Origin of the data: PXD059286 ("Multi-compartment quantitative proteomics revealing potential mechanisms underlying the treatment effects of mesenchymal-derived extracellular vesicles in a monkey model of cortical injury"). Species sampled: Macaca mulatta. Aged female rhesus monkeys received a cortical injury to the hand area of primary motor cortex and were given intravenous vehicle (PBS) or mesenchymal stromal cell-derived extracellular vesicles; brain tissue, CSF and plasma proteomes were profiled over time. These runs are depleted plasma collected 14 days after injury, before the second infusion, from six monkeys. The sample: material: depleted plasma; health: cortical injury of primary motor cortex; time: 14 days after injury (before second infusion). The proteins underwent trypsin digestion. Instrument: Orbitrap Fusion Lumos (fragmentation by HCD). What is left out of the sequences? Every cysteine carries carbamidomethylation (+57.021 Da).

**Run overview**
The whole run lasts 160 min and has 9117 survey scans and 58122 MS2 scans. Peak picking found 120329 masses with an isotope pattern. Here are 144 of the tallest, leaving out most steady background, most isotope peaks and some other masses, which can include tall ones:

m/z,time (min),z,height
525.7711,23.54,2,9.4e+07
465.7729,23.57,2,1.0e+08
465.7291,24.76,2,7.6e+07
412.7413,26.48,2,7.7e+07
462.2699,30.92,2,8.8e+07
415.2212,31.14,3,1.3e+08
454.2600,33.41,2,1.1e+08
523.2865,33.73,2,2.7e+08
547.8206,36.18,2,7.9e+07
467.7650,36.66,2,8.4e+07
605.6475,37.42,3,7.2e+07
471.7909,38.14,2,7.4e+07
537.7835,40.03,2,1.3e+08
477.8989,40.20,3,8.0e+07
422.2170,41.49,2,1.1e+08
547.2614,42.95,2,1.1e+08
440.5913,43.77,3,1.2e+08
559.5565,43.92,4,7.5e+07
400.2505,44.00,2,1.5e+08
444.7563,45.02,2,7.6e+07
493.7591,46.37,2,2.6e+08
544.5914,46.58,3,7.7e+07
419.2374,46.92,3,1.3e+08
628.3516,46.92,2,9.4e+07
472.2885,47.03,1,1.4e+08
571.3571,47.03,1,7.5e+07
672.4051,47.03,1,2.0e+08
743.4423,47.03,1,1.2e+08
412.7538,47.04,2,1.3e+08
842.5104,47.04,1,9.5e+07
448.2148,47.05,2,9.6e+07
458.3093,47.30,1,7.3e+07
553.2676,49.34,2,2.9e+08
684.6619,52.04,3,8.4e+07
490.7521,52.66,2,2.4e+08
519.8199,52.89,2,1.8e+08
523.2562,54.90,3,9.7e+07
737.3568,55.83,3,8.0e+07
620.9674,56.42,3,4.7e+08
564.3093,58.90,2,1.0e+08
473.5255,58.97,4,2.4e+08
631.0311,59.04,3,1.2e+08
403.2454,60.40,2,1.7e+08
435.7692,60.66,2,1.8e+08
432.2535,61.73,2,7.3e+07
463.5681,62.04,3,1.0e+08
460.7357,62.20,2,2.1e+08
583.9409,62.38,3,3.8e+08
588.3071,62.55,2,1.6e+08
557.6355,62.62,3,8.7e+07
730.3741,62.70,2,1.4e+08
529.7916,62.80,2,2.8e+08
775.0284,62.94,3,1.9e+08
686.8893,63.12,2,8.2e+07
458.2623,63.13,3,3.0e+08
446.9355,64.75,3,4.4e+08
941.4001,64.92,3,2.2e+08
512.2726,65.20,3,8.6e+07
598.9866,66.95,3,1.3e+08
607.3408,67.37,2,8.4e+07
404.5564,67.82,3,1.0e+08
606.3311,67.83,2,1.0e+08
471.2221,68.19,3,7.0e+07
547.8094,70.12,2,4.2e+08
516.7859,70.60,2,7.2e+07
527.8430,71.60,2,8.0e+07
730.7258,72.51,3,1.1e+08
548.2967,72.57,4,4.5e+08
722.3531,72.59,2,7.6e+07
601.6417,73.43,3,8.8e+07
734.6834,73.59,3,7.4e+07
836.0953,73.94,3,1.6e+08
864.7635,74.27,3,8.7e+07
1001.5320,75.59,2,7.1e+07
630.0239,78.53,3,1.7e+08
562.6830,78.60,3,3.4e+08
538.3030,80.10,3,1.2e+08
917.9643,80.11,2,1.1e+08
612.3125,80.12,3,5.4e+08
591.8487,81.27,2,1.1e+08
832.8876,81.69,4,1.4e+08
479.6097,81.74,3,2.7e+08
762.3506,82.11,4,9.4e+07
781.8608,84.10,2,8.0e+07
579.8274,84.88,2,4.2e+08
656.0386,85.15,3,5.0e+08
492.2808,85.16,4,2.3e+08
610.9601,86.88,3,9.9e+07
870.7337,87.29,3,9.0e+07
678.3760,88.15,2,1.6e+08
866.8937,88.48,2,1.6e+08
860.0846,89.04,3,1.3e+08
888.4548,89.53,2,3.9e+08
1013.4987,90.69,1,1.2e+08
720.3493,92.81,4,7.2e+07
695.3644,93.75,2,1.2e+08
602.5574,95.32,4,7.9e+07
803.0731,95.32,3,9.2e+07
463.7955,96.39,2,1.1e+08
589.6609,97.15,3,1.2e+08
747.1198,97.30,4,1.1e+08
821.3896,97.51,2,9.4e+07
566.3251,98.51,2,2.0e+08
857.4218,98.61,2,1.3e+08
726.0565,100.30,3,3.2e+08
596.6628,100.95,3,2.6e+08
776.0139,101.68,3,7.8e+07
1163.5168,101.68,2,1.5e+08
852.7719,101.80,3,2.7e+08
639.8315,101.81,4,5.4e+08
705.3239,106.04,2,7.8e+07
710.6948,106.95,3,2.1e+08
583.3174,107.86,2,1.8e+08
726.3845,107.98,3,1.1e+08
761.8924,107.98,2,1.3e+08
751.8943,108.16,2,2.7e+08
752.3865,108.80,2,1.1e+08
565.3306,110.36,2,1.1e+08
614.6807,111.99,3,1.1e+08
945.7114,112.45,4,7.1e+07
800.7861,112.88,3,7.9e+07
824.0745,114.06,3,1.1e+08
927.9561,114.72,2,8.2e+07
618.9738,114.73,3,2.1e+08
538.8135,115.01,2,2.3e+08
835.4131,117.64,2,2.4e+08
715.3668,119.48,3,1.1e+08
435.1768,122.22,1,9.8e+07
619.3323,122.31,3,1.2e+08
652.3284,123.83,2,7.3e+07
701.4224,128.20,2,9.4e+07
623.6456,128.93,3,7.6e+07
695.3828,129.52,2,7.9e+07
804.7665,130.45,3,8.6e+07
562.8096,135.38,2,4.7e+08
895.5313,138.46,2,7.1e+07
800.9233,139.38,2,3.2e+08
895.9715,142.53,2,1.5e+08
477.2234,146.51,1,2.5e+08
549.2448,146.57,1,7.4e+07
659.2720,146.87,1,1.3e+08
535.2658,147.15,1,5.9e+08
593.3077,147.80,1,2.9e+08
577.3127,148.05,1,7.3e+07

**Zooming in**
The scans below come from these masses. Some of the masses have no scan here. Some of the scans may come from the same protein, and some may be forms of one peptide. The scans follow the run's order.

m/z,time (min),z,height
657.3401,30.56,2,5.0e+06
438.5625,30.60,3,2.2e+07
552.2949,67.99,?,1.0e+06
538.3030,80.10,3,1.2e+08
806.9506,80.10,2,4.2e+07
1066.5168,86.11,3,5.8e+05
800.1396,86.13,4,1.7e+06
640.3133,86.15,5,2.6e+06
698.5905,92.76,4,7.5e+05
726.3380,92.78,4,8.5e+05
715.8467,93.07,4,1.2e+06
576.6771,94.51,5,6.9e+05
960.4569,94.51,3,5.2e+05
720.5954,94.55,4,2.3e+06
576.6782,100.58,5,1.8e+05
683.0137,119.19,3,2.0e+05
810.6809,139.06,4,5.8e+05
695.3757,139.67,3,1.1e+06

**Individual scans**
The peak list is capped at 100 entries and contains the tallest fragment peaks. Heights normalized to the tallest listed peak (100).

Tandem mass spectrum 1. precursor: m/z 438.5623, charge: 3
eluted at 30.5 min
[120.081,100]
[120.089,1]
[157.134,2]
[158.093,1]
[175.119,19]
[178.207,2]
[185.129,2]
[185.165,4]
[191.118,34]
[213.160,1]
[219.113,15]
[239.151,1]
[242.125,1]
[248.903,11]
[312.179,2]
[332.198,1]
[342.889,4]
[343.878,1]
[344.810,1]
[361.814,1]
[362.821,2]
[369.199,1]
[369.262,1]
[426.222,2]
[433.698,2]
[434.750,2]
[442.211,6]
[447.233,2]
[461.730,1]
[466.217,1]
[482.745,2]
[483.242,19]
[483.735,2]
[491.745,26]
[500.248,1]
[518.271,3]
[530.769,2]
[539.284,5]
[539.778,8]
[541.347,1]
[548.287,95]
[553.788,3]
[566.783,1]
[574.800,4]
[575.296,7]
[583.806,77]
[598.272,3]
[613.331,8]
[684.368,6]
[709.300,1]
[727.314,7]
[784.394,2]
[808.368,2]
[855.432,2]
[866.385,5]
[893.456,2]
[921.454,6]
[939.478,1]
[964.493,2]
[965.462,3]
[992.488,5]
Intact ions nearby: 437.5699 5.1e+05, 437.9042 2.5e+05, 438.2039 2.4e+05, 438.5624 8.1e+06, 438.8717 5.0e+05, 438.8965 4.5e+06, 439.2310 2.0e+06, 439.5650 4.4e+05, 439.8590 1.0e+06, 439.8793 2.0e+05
Peptide call: FALVREDGGGHR (99%)
What each peak is:
- 120.081: imm F
- 548.287: y10^2
- 583.806: y11^2
- 191.118: a2
- 491.745: y9^2
- 175.119: y1
- 483.242: y5
- 219.113: b2
- 539.778: y10-NH3^2
- 575.296: y11-NH3^2
- 727.314: y7
- 442.211: y8^2
- 866.385: y8-NH3
- 539.284: y10-H2O^2
- 574.800: y11-H2O^2
- 185.165: int. LV-CO
- 965.462: y9-NH3
- 598.272: y6
- 157.134: int. AL-CO
- 482.745: y9-H2O^2
- 433.698: y8-NH3^2
- 185.129: int. AL
- 426.222: y4
- 312.179: y2
- 158.093: y1-NH3
- 242.125: y5^2
- 709.300: y7-H2O
- 500.248: int. VRED
- 369.262: int. LVR
- 213.160: int. LV
- 369.199: y3
- 466.217: y5-NH3
- 332.198: b3

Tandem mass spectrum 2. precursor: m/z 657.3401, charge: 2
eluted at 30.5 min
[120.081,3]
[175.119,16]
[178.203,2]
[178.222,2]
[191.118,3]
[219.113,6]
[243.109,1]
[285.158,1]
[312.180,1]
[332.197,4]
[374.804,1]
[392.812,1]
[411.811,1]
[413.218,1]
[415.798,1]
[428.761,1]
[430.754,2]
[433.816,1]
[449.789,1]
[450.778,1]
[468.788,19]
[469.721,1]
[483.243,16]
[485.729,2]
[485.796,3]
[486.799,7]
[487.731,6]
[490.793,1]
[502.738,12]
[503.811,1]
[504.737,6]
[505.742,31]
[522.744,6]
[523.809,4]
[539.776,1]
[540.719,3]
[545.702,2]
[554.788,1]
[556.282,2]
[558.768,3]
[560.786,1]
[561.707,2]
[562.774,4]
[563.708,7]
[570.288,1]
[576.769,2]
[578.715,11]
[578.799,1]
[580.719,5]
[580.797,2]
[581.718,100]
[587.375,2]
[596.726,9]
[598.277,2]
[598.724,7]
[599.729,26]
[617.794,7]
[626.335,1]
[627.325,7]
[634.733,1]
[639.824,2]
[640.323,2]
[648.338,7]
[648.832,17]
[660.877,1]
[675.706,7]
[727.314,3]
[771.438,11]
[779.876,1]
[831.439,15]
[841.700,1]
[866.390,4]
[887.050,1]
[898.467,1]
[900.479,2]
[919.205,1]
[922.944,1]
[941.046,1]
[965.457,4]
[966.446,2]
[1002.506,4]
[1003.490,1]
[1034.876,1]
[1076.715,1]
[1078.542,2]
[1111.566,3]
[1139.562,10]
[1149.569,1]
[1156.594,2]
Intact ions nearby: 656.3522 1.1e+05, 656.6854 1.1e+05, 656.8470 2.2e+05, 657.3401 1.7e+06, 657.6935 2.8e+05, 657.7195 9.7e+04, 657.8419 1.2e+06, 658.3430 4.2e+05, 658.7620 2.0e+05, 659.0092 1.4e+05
Same neutral mass as scan 1, at another charge and at about the same time. Shared peaks include scan 1's b2, b3, y1, y2, y5, y6 and y7.
Peptide call: FALVREDGGGHR (99%)
What each peak is:
- 648.832: p-NH3^2
- 483.243: y5
- 175.119: y1
- 831.439: b7
- 1139.562: b11
- 648.338: p-H2O^2
- 219.113: b2
- 866.390: y8-NH3
- 1002.506: b10
- 332.197: b3
- 965.457: y9-NH3
- 727.314: y7
- 1111.566: a11
- 191.118: a2
- 120.081: imm F
- 1078.542: y10-NH3
- 598.277: y6
- 587.375: b5
- 539.776: y10-NH3^2
- 570.288: b11^2
- 1149.569: y11-NH3
- 312.180: y2
Another precursor seems to contribute: LGNQEPGGQTALK (2+), giving b3 285.158, b4 413.218, y8 771.438, y9 900.479

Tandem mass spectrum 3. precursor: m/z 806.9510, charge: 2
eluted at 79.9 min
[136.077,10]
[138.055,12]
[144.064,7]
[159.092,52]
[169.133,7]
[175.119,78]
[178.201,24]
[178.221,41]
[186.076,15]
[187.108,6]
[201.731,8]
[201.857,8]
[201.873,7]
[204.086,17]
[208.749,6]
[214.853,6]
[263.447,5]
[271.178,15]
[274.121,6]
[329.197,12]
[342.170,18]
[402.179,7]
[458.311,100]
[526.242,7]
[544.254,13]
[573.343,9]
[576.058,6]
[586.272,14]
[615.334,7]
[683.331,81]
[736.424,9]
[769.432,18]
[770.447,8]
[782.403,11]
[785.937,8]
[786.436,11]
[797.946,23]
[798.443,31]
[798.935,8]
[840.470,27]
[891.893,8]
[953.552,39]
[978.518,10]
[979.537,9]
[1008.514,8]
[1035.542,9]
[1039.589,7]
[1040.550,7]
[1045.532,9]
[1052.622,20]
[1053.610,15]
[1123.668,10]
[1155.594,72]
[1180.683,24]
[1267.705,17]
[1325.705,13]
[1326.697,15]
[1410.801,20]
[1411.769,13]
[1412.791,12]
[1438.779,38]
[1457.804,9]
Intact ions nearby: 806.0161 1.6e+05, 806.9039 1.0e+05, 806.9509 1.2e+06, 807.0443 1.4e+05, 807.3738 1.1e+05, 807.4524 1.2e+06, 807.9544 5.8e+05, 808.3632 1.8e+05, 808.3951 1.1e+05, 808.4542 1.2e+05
Peptide call: AAWSGAVLAGRDAVLR (90%)
What each peak is:
- 458.311: y4
- 175.119: y1
- 1155.594: b12
- 159.092: imm W
- 953.552: y9-NH3
- 1438.779: b15
- 798.443: p-NH3^2
- 840.470: y8-NH3
- 1180.683: y12-NH3
- 797.946: p-H2O^2
- 1052.622: y10-NH3
- 769.432: y7-NH3
- 1267.705: y13-NH3
- 1326.697: b14 isotope
- 271.178: y2-NH3
- 544.254: b6
- 1325.705: b14
- 1123.668: y11-NH3
- 573.343: y5
- 1040.550: b11
- 402.179: int. AWSG
- 526.242: b6-H2O
- 274.121: int. WS

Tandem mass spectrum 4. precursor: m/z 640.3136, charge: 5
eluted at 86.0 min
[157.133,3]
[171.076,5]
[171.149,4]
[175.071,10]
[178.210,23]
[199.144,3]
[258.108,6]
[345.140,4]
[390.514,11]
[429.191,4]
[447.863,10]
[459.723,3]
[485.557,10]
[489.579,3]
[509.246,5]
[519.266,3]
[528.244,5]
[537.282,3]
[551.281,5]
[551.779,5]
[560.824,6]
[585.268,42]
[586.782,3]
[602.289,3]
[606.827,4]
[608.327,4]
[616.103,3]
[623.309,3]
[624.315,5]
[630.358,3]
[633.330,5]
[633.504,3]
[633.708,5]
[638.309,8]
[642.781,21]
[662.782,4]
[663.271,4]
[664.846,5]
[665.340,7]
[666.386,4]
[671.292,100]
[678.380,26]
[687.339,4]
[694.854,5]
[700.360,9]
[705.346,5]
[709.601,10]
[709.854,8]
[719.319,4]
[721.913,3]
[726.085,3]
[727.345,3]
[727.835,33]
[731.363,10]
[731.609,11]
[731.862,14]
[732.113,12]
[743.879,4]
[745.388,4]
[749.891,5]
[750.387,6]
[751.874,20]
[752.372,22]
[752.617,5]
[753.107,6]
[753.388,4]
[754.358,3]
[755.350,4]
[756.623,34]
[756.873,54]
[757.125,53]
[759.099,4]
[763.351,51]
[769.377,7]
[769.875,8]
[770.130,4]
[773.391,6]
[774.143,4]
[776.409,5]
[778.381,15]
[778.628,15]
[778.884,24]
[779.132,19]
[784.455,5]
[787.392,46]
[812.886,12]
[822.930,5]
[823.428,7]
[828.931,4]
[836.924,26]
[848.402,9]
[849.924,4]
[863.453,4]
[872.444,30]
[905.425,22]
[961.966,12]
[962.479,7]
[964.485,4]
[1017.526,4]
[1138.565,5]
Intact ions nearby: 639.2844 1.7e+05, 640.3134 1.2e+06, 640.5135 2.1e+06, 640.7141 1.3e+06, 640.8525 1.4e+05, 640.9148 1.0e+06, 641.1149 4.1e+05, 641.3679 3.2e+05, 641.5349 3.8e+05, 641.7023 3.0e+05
Peptide call: SSTSPDRIFFHLNAVALGDGGHYTCRYR (99%)
What each peak is:
- 671.292: y11^2
- 763.351: y13^2
- 787.392: b14^2
- 585.268: y9^2
- 727.835: y12^2
- 872.444: b16^2
- 836.924: b15^2
- 778.884: b14-NH3^2
- 905.425: y16^2
- 752.372: b13^2 isotope
- 642.781: y10^2
- 751.874: b13^2
- 778.381: b14-H2O^2
- 961.966: y17^2
- 812.886: y14^2
- 390.514: y9^3
- 485.557: y12^3
- 447.863: y11^3
- 175.071: b2
- 848.402: y15^2
- 638.309: b11^2
- 258.108: b3-H2O
- 1138.565: b10
- 694.854: b12^2
- 528.244: y7^2
- 776.409: int. PDRIFF
- 662.782: y11-NH3^2
- 687.339: y18^3
- 345.140: b4-H2O
- 719.319: y12-NH3^2

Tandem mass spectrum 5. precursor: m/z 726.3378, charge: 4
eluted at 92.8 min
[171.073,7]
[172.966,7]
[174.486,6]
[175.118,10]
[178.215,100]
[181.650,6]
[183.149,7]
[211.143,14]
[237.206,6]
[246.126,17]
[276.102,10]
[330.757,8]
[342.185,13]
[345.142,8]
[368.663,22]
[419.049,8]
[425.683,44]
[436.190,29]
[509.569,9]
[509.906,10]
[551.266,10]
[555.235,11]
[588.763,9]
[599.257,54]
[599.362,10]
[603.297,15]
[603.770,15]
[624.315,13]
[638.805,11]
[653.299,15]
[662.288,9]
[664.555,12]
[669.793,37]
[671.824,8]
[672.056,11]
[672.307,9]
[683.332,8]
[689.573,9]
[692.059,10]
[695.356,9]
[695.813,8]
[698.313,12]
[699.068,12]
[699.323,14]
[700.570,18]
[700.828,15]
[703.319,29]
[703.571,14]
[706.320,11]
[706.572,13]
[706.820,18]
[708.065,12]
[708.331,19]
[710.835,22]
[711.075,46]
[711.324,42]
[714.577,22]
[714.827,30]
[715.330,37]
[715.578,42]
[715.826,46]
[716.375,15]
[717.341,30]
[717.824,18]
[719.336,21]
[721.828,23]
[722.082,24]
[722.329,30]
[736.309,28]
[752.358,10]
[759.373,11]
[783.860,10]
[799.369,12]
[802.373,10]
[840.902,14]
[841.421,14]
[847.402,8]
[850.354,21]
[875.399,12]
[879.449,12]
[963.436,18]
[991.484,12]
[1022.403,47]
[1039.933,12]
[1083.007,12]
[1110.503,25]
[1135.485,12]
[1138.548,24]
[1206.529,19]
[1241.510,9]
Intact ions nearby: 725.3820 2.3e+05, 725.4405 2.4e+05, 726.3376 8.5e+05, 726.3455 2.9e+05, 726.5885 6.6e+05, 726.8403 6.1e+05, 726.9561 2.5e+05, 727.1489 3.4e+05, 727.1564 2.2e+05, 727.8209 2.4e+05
Peptide call: no peptide assigned

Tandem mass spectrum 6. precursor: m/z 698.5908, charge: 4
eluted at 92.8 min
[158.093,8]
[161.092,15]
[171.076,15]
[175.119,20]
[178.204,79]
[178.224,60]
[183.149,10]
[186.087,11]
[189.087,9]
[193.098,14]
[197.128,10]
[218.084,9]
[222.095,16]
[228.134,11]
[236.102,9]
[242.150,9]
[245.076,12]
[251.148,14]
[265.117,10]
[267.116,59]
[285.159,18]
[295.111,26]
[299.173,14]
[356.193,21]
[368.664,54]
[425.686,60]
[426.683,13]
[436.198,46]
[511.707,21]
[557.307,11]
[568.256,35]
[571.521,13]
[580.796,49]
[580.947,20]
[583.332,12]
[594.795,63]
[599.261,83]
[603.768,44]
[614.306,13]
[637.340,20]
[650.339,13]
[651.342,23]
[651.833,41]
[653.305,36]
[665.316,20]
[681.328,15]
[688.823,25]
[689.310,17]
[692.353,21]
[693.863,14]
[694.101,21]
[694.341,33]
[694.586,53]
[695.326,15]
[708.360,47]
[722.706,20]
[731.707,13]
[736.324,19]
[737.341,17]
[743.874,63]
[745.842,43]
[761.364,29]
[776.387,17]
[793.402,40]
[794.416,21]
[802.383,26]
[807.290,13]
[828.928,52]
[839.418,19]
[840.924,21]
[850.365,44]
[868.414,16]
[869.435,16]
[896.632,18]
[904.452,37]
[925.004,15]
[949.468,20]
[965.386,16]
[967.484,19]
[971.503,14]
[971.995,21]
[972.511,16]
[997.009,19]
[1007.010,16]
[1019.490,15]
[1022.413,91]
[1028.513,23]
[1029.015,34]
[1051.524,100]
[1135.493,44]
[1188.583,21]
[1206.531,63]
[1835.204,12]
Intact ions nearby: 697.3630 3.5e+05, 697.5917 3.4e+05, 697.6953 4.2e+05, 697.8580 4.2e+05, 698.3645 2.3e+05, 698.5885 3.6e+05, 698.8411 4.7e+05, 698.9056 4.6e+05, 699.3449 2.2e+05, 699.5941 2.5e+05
Peptide call: STSPDRIFFHLNAVALGDGGHYTCR (99%)
What each peak is:
- 1051.524: b9
- 1022.413: y9
- 599.261: y4
- 594.795: b10^2
- 1206.531: y11
- 743.874: b13^2
- 425.686: y7^2
- 368.664: y5^2
- 694.586: p-NH3^4 isotope
- 828.928: b15^2
- 708.360: b12^2
- 436.198: y3
- 850.365: y7
- 603.768: y11^2
- 1135.493: y10
- 745.842: y14^2
- 793.402: b14^2
- 904.452: b8
- 653.305: y12^2
- 568.256: y10^2
- 1029.015: b20^2 isotope
- 694.341: p-NH3^4
- 802.383: y15^2
- 688.823: y13^2
- 1028.513: b20^2
- 651.342: b11^2
- 511.707: y9^2
- 356.193: int. NAVA
- 1188.583: b10
- 694.101: p-H2O^4
- 580.947: y16^3
- 175.119: y1
- 736.324: y5
- 839.418: y22^3
- 737.341: y14-NH3^2
- 965.386: y8
- 868.414: y23^3
- 171.076: b2-H2O
- 161.092: a2
- 299.173: int. LNA
- 971.503: b18^2
- 251.148: int. HL
- 731.707: b21^3
- 186.087: int. NA
- 228.134: int. LN
- 265.117: y6^3
- 189.087: b2
- 242.150: int. AVA
- 158.093: y1-NH3

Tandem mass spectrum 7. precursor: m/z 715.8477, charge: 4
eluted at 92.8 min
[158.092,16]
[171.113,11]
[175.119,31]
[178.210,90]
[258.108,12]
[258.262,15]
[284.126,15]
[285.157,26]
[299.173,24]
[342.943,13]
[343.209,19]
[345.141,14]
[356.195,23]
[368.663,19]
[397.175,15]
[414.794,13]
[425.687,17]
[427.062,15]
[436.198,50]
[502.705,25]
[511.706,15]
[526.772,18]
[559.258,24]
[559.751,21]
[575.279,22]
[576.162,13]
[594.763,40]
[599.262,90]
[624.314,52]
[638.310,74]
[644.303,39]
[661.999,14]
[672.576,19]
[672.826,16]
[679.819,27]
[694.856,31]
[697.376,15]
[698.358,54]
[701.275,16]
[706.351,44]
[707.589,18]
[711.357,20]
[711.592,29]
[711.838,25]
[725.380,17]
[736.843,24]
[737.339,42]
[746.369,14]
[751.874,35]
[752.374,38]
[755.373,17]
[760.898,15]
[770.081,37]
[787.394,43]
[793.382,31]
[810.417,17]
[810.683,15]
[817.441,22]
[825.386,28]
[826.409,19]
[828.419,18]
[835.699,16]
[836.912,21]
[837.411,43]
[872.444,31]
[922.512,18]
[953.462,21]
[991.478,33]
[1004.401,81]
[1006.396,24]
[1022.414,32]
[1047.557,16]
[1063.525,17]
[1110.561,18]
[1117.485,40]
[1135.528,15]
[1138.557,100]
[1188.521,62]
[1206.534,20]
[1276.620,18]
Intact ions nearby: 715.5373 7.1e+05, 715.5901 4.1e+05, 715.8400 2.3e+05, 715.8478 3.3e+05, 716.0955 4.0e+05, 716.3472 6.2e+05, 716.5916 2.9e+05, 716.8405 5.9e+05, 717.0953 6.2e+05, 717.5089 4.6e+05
Peptide call: unidentified

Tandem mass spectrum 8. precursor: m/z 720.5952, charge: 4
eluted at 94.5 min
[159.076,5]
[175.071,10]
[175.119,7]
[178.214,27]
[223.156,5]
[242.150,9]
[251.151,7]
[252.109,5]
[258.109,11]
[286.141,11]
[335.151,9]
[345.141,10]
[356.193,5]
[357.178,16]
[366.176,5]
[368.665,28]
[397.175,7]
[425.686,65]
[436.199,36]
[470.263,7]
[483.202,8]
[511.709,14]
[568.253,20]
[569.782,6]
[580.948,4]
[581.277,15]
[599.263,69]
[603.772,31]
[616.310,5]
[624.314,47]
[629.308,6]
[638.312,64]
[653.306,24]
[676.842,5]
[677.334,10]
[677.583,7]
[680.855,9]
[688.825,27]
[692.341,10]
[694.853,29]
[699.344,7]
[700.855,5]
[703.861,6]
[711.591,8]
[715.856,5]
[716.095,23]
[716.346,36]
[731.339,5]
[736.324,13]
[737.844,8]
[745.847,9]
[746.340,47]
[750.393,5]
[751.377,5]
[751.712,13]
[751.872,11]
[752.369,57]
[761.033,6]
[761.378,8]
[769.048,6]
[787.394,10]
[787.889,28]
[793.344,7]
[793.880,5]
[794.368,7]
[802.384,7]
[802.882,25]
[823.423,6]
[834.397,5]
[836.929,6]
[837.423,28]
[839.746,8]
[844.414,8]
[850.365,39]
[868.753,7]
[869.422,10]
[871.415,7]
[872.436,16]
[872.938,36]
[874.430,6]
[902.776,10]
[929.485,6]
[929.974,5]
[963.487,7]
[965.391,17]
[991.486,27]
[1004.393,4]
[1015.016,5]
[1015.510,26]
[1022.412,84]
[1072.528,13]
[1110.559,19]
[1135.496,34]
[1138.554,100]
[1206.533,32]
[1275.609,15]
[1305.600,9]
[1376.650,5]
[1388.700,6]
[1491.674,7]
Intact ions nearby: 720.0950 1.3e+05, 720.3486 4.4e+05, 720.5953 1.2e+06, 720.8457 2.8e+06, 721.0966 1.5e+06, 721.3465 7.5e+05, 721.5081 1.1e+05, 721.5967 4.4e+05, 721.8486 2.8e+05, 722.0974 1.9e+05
Compared with scan 6, this peptide measures about 88.02 Da heavier. Recurring here: scan 6's y9, y9^2, y10, y10^2, y11, y11^2, y12^2 and y13^2. Shifted by that mass, divided by the ion's charge: that scan's b12^2 to 752.369 (b13^2 here), b13^2 to 787.889 (b14^2 here), b14^2 to 837.423 (b15^2 here), b15^2 to 872.938 (b16^2 here), b18^2 to 1015.510 (b19^2 here).
Peptide call: SSTSPDRIFFHLN(+0.98)AVALGDGGHYTCR (99%)
What each peak is:
- 1138.554: b10
- 1022.412: y9
- 599.263: y4
- 425.686: y7^2
- 638.312: b11^2
- 752.369: b13^2
- 746.340: y14^2
- 850.365: y7
- 716.346: p-NH3^4
- 436.199: y3
- 872.938: b16^2
- 1135.496: y10
- 1206.533: y11
- 603.772: y11^2
- 694.853: b12^2
- 837.423: b15^2
- 368.665: y5^2
- 787.889: b14^2
- 991.486: b9
- 688.825: y13^2
- 1015.510: b19^2
- 802.882: y15^2
- 653.306: y12^2
- 716.095: p-H2O^4
- 568.253: y10^2
- 1110.559: a10
- 965.391: y8
- 357.178: int. N(+0.98)AVA
- 581.277: y16^3
- 1275.609: b11
- 511.709: y9^2
- 736.324: y5
- 1072.528: b21^2
- 286.141: int. TSP
- 258.109: b3-H2O
- 345.141: b4-H2O
- 175.071: b2
- 677.334: b19^3
- 242.150: int. AVA
- 335.151: y2
- 1305.600: y12
- 839.746: y22^3
- 844.414: b8
- 483.202: y8^2
- 175.119: y1
- 963.487: a9
- 794.368: y15-NH3^2
- 1491.674: y14
- 793.344: y6
- 871.415: y16^2
- 868.753: y23^3
- 397.175: y6^2
- 251.151: int. HL
- 929.485: b17^2
- 629.308: b11-H2O^2
- 761.033: b22^3
- 769.048: y20^3
- 1388.700: b12
- 569.782: b10^2
- 731.339: b7
- 252.109: int. GGH
- 793.880: y15-H2O^2
- 366.176: b7^2
- 1376.650: y13
- 223.156: int. HL-CO
- 1004.393: y9-H2O

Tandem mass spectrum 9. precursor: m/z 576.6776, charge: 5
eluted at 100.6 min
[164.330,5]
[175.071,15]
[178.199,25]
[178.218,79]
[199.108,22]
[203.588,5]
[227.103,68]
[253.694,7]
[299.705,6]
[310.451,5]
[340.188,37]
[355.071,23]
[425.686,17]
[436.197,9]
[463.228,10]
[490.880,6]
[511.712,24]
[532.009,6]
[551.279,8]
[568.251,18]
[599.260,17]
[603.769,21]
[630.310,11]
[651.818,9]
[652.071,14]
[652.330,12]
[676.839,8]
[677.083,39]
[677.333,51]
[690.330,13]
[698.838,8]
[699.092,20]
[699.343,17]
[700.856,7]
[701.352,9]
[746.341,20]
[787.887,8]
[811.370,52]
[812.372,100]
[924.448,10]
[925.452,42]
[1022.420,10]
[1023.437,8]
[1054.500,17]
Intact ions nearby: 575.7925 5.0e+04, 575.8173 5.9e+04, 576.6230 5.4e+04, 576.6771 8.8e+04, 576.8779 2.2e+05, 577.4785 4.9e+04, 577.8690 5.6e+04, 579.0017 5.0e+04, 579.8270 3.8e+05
The same neutral mass as scan 8, in a different charge state, but 6 min later. Shared peaks include that scan's y3, y4, y7^2, y9, y9^2, y10^2, y11^2 and y14^2.
Peptide call: SSTSPDRIFFHLN(+0.98)AVALGDGGHYTCR (80%)
What each peak is:
- 677.333: b19^3
- 511.712: y9^2
- 603.769: y11^2
- 746.341: y14^2
- 568.251: y10^2
- 425.686: y7^2
- 599.260: y4
- 175.071: b2
- 1022.420: y9
- 436.197: y3
- 787.887: b14^2

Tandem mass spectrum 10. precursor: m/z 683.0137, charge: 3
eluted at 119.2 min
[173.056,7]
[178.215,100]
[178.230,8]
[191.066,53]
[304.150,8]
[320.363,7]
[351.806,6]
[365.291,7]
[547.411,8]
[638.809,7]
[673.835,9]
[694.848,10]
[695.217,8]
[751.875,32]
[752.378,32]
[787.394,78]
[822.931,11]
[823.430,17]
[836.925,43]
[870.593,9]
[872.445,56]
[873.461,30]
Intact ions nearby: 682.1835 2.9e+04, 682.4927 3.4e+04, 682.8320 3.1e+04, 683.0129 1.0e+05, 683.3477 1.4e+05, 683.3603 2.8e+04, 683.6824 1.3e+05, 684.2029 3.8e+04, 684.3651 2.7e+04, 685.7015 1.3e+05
Compared with scan 4, the neutral mass is about 1150.51 Da lighter. Shared peaks include scan 4's b12^2, b13^2, b14^2, b15^2 and b16^2.
Peptide call: SSTSPDRIFFHLNAVALGD (90%)
What each peak is:
- 787.394: b14^2
- 872.445: b16^2
- 191.066: y2
- 836.925: b15^2
- 752.378: b13^2 isotope
- 751.875: b13^2
- 694.848: b12^2
- 304.150: y3
- 173.056: y2-H2O

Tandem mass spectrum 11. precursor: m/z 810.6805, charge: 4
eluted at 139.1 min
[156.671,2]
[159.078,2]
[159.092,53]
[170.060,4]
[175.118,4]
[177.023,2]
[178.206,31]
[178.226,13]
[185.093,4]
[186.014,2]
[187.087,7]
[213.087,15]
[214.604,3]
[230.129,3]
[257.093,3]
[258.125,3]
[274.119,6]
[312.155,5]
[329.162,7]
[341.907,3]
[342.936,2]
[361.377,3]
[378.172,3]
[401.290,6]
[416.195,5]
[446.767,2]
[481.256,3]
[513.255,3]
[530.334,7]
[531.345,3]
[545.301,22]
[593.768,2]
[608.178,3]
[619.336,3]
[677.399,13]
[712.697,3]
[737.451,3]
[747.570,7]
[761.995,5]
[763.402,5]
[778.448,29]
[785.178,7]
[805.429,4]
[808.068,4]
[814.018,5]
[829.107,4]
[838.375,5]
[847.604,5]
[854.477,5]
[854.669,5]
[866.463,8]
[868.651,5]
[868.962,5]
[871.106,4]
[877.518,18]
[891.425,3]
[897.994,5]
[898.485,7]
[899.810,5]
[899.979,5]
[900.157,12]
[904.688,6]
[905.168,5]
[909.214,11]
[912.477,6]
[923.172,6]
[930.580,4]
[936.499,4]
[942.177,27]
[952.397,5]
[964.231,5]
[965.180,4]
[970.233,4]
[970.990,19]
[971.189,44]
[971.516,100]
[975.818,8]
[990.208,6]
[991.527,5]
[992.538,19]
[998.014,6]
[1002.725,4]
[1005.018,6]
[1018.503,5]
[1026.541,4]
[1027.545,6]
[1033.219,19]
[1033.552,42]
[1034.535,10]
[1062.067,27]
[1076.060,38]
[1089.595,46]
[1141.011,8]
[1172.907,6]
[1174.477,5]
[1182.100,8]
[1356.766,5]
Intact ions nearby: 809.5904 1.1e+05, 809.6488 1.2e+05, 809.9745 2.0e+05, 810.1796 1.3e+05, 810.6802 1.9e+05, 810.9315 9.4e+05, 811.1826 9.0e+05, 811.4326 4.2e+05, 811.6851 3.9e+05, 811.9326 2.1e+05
Peptide call: AAWSGAVLAGRDAVLRCEGPIPDVTFELLR (99%)
What each peak is:
- 971.516: y27^3 isotope
- 159.092: imm W
- 1089.595: y9
- 971.189: y27^3
- 1033.552: y28^3 isotope
- 1076.060: b21^2
- 778.448: y6
- 942.177: y26^3
- 545.301: y9^2
- 1033.219: y28^3
- 992.538: y8
- 970.990: b19^2
- 877.518: y7
- 213.087: int. PD
- 677.399: y5
- 1182.100: b23^2
- 866.463: y23^3
- 530.334: y4
- 329.162: b3
- 401.290: y3
- 923.172: y25^3
- 274.119: int. WS
- 416.195: b4
- 868.962: b17-H2O^2
- 312.155: int. PDV
- 1356.766: y12
- 185.093: int. PD-CO
- 175.118: y1
- 230.129: int. AW-CO
- 258.125: int. AW

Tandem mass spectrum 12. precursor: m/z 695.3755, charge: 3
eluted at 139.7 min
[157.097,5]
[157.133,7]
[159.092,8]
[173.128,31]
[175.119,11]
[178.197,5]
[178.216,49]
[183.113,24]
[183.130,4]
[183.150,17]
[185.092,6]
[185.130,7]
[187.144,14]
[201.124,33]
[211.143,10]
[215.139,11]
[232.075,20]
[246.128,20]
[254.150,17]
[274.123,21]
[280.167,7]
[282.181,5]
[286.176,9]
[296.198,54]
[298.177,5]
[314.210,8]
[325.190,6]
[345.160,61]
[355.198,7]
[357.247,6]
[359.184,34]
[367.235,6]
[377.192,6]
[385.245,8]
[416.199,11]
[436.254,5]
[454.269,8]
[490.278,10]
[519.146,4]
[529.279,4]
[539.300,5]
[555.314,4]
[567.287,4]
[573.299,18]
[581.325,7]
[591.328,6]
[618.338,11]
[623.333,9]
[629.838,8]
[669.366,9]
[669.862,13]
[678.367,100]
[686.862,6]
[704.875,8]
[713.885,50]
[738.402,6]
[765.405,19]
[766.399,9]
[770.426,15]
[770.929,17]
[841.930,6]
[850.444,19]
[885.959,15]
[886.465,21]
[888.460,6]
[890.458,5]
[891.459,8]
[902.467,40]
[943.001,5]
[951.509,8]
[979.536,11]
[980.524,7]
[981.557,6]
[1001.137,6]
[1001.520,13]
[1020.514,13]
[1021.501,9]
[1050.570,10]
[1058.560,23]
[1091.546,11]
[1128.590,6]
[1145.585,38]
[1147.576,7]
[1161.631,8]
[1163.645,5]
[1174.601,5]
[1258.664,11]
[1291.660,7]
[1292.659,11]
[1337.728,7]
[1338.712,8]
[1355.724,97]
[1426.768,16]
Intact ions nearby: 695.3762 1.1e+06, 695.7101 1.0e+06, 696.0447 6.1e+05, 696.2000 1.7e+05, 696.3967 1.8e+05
Peptide call: VTLACLAPLSGVHFQLW(+15.99)R (90%)
What each peak is:
- 678.367: y11^2
- 1355.724: y11
- 345.160: int. LAC
- 296.198: b3-H2O
- 713.885: y12^2
- 902.467: y6
- 1145.585: y9
- 359.184: y2-H2O
- 201.124: b2
- 173.128: a2
- 183.113: b2-H2O
- 1058.560: y8
- 886.465: y15^2 isotope
- 274.123: int. CL
- 246.128: int. CL-CO
- 232.075: int. AC
- 765.405: y5
- 850.444: y14^2
- 573.299: y9^2
- 183.150: int. PL-CO
- 770.929: y13^2 isotope
- 1426.768: y12
- 885.959: y15^2
- 770.426: y13^2
- 187.144: int. TL-CO
- 1001.520: y7
- 669.862: y11-H2O^2 isotope
- 618.338: y4
- 416.199: int. ACLA
- 1258.664: y10
- 215.139: int. TL
- 175.119: y1
- 211.143: int. PL
- 490.278: y3
- 669.366: y11-H2O^2
- 286.176: int. TLA
- 1338.712: y11-NH3
- 704.875: y12-H2O^2
- 454.269: int. PLSGV
- 385.245: b4
- 159.092: imm W
- 314.210: b3
- 629.838: y10^2
- 355.198: int. PLSG
- 280.167: int. PLS-H2O
- 185.130: int. LA
- 157.133: int. LA-CO
- 1337.728: y11-H2O
- 591.328: int. PLSGVH
- 367.235: b4-H2O
- 841.930: y14-NH3^2
- 377.192: y2
- 298.177: int. PLS
- 157.097: int. GV
- 282.181: int. LAP

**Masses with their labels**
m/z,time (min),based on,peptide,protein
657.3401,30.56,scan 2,FALVREDGGGHR,A1BG
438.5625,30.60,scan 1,FALVREDGGGHR,A1BG
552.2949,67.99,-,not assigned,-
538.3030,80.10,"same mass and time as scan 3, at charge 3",AAWSGAVLAGRDAVLR,A1BG
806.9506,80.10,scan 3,AAWSGAVLAGRDAVLR,A1BG
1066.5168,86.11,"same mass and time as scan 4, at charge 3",SSTSPDRIFFHLNAVALGDGGHYTCRYR,A1BG
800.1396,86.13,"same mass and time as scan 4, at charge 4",SSTSPDRIFFHLNAVALGDGGHYTCRYR,A1BG
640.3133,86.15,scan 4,SSTSPDRIFFHLNAVALGDGGHYTCRYR,A1BG
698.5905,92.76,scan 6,STSPDRIFFHLNAVALGDGGHYTCR,A1BG
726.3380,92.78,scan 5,not assigned,-
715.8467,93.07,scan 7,not assigned,-
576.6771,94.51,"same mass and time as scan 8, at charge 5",SSTSPDRIFFHLN(+0.98)AVALGDGGHYTCR,A1BG
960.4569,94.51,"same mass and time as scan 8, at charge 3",SSTSPDRIFFHLN(+0.98)AVALGDGGHYTCR,A1BG
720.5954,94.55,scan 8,SSTSPDRIFFHLN(+0.98)AVALGDGGHYTCR,A1BG
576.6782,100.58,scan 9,SSTSPDRIFFHLN(+0.98)AVALGDGGHYTCR (uncertain),"A1BG, if the peptide is right"
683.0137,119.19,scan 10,SSTSPDRIFFHLNAVALGD,A1BG
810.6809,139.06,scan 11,AAWSGAVLAGRDAVLRCEGPIPDVTFELLR,A1BG
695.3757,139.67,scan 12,VTLACLAPLSGVHFQLW(+15.99)R,A1BG

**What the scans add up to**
- Scans 1, 2, 3, 4, 6, 8, 10, 11 and 12: 8 peptides of Alpha-1-B glycoprotein (A1BG, F7FJQ0). These scans cover residues 276-293, 303-330, 387-398 and 460-489 of its 549 residues. Scan 9 may belong here too.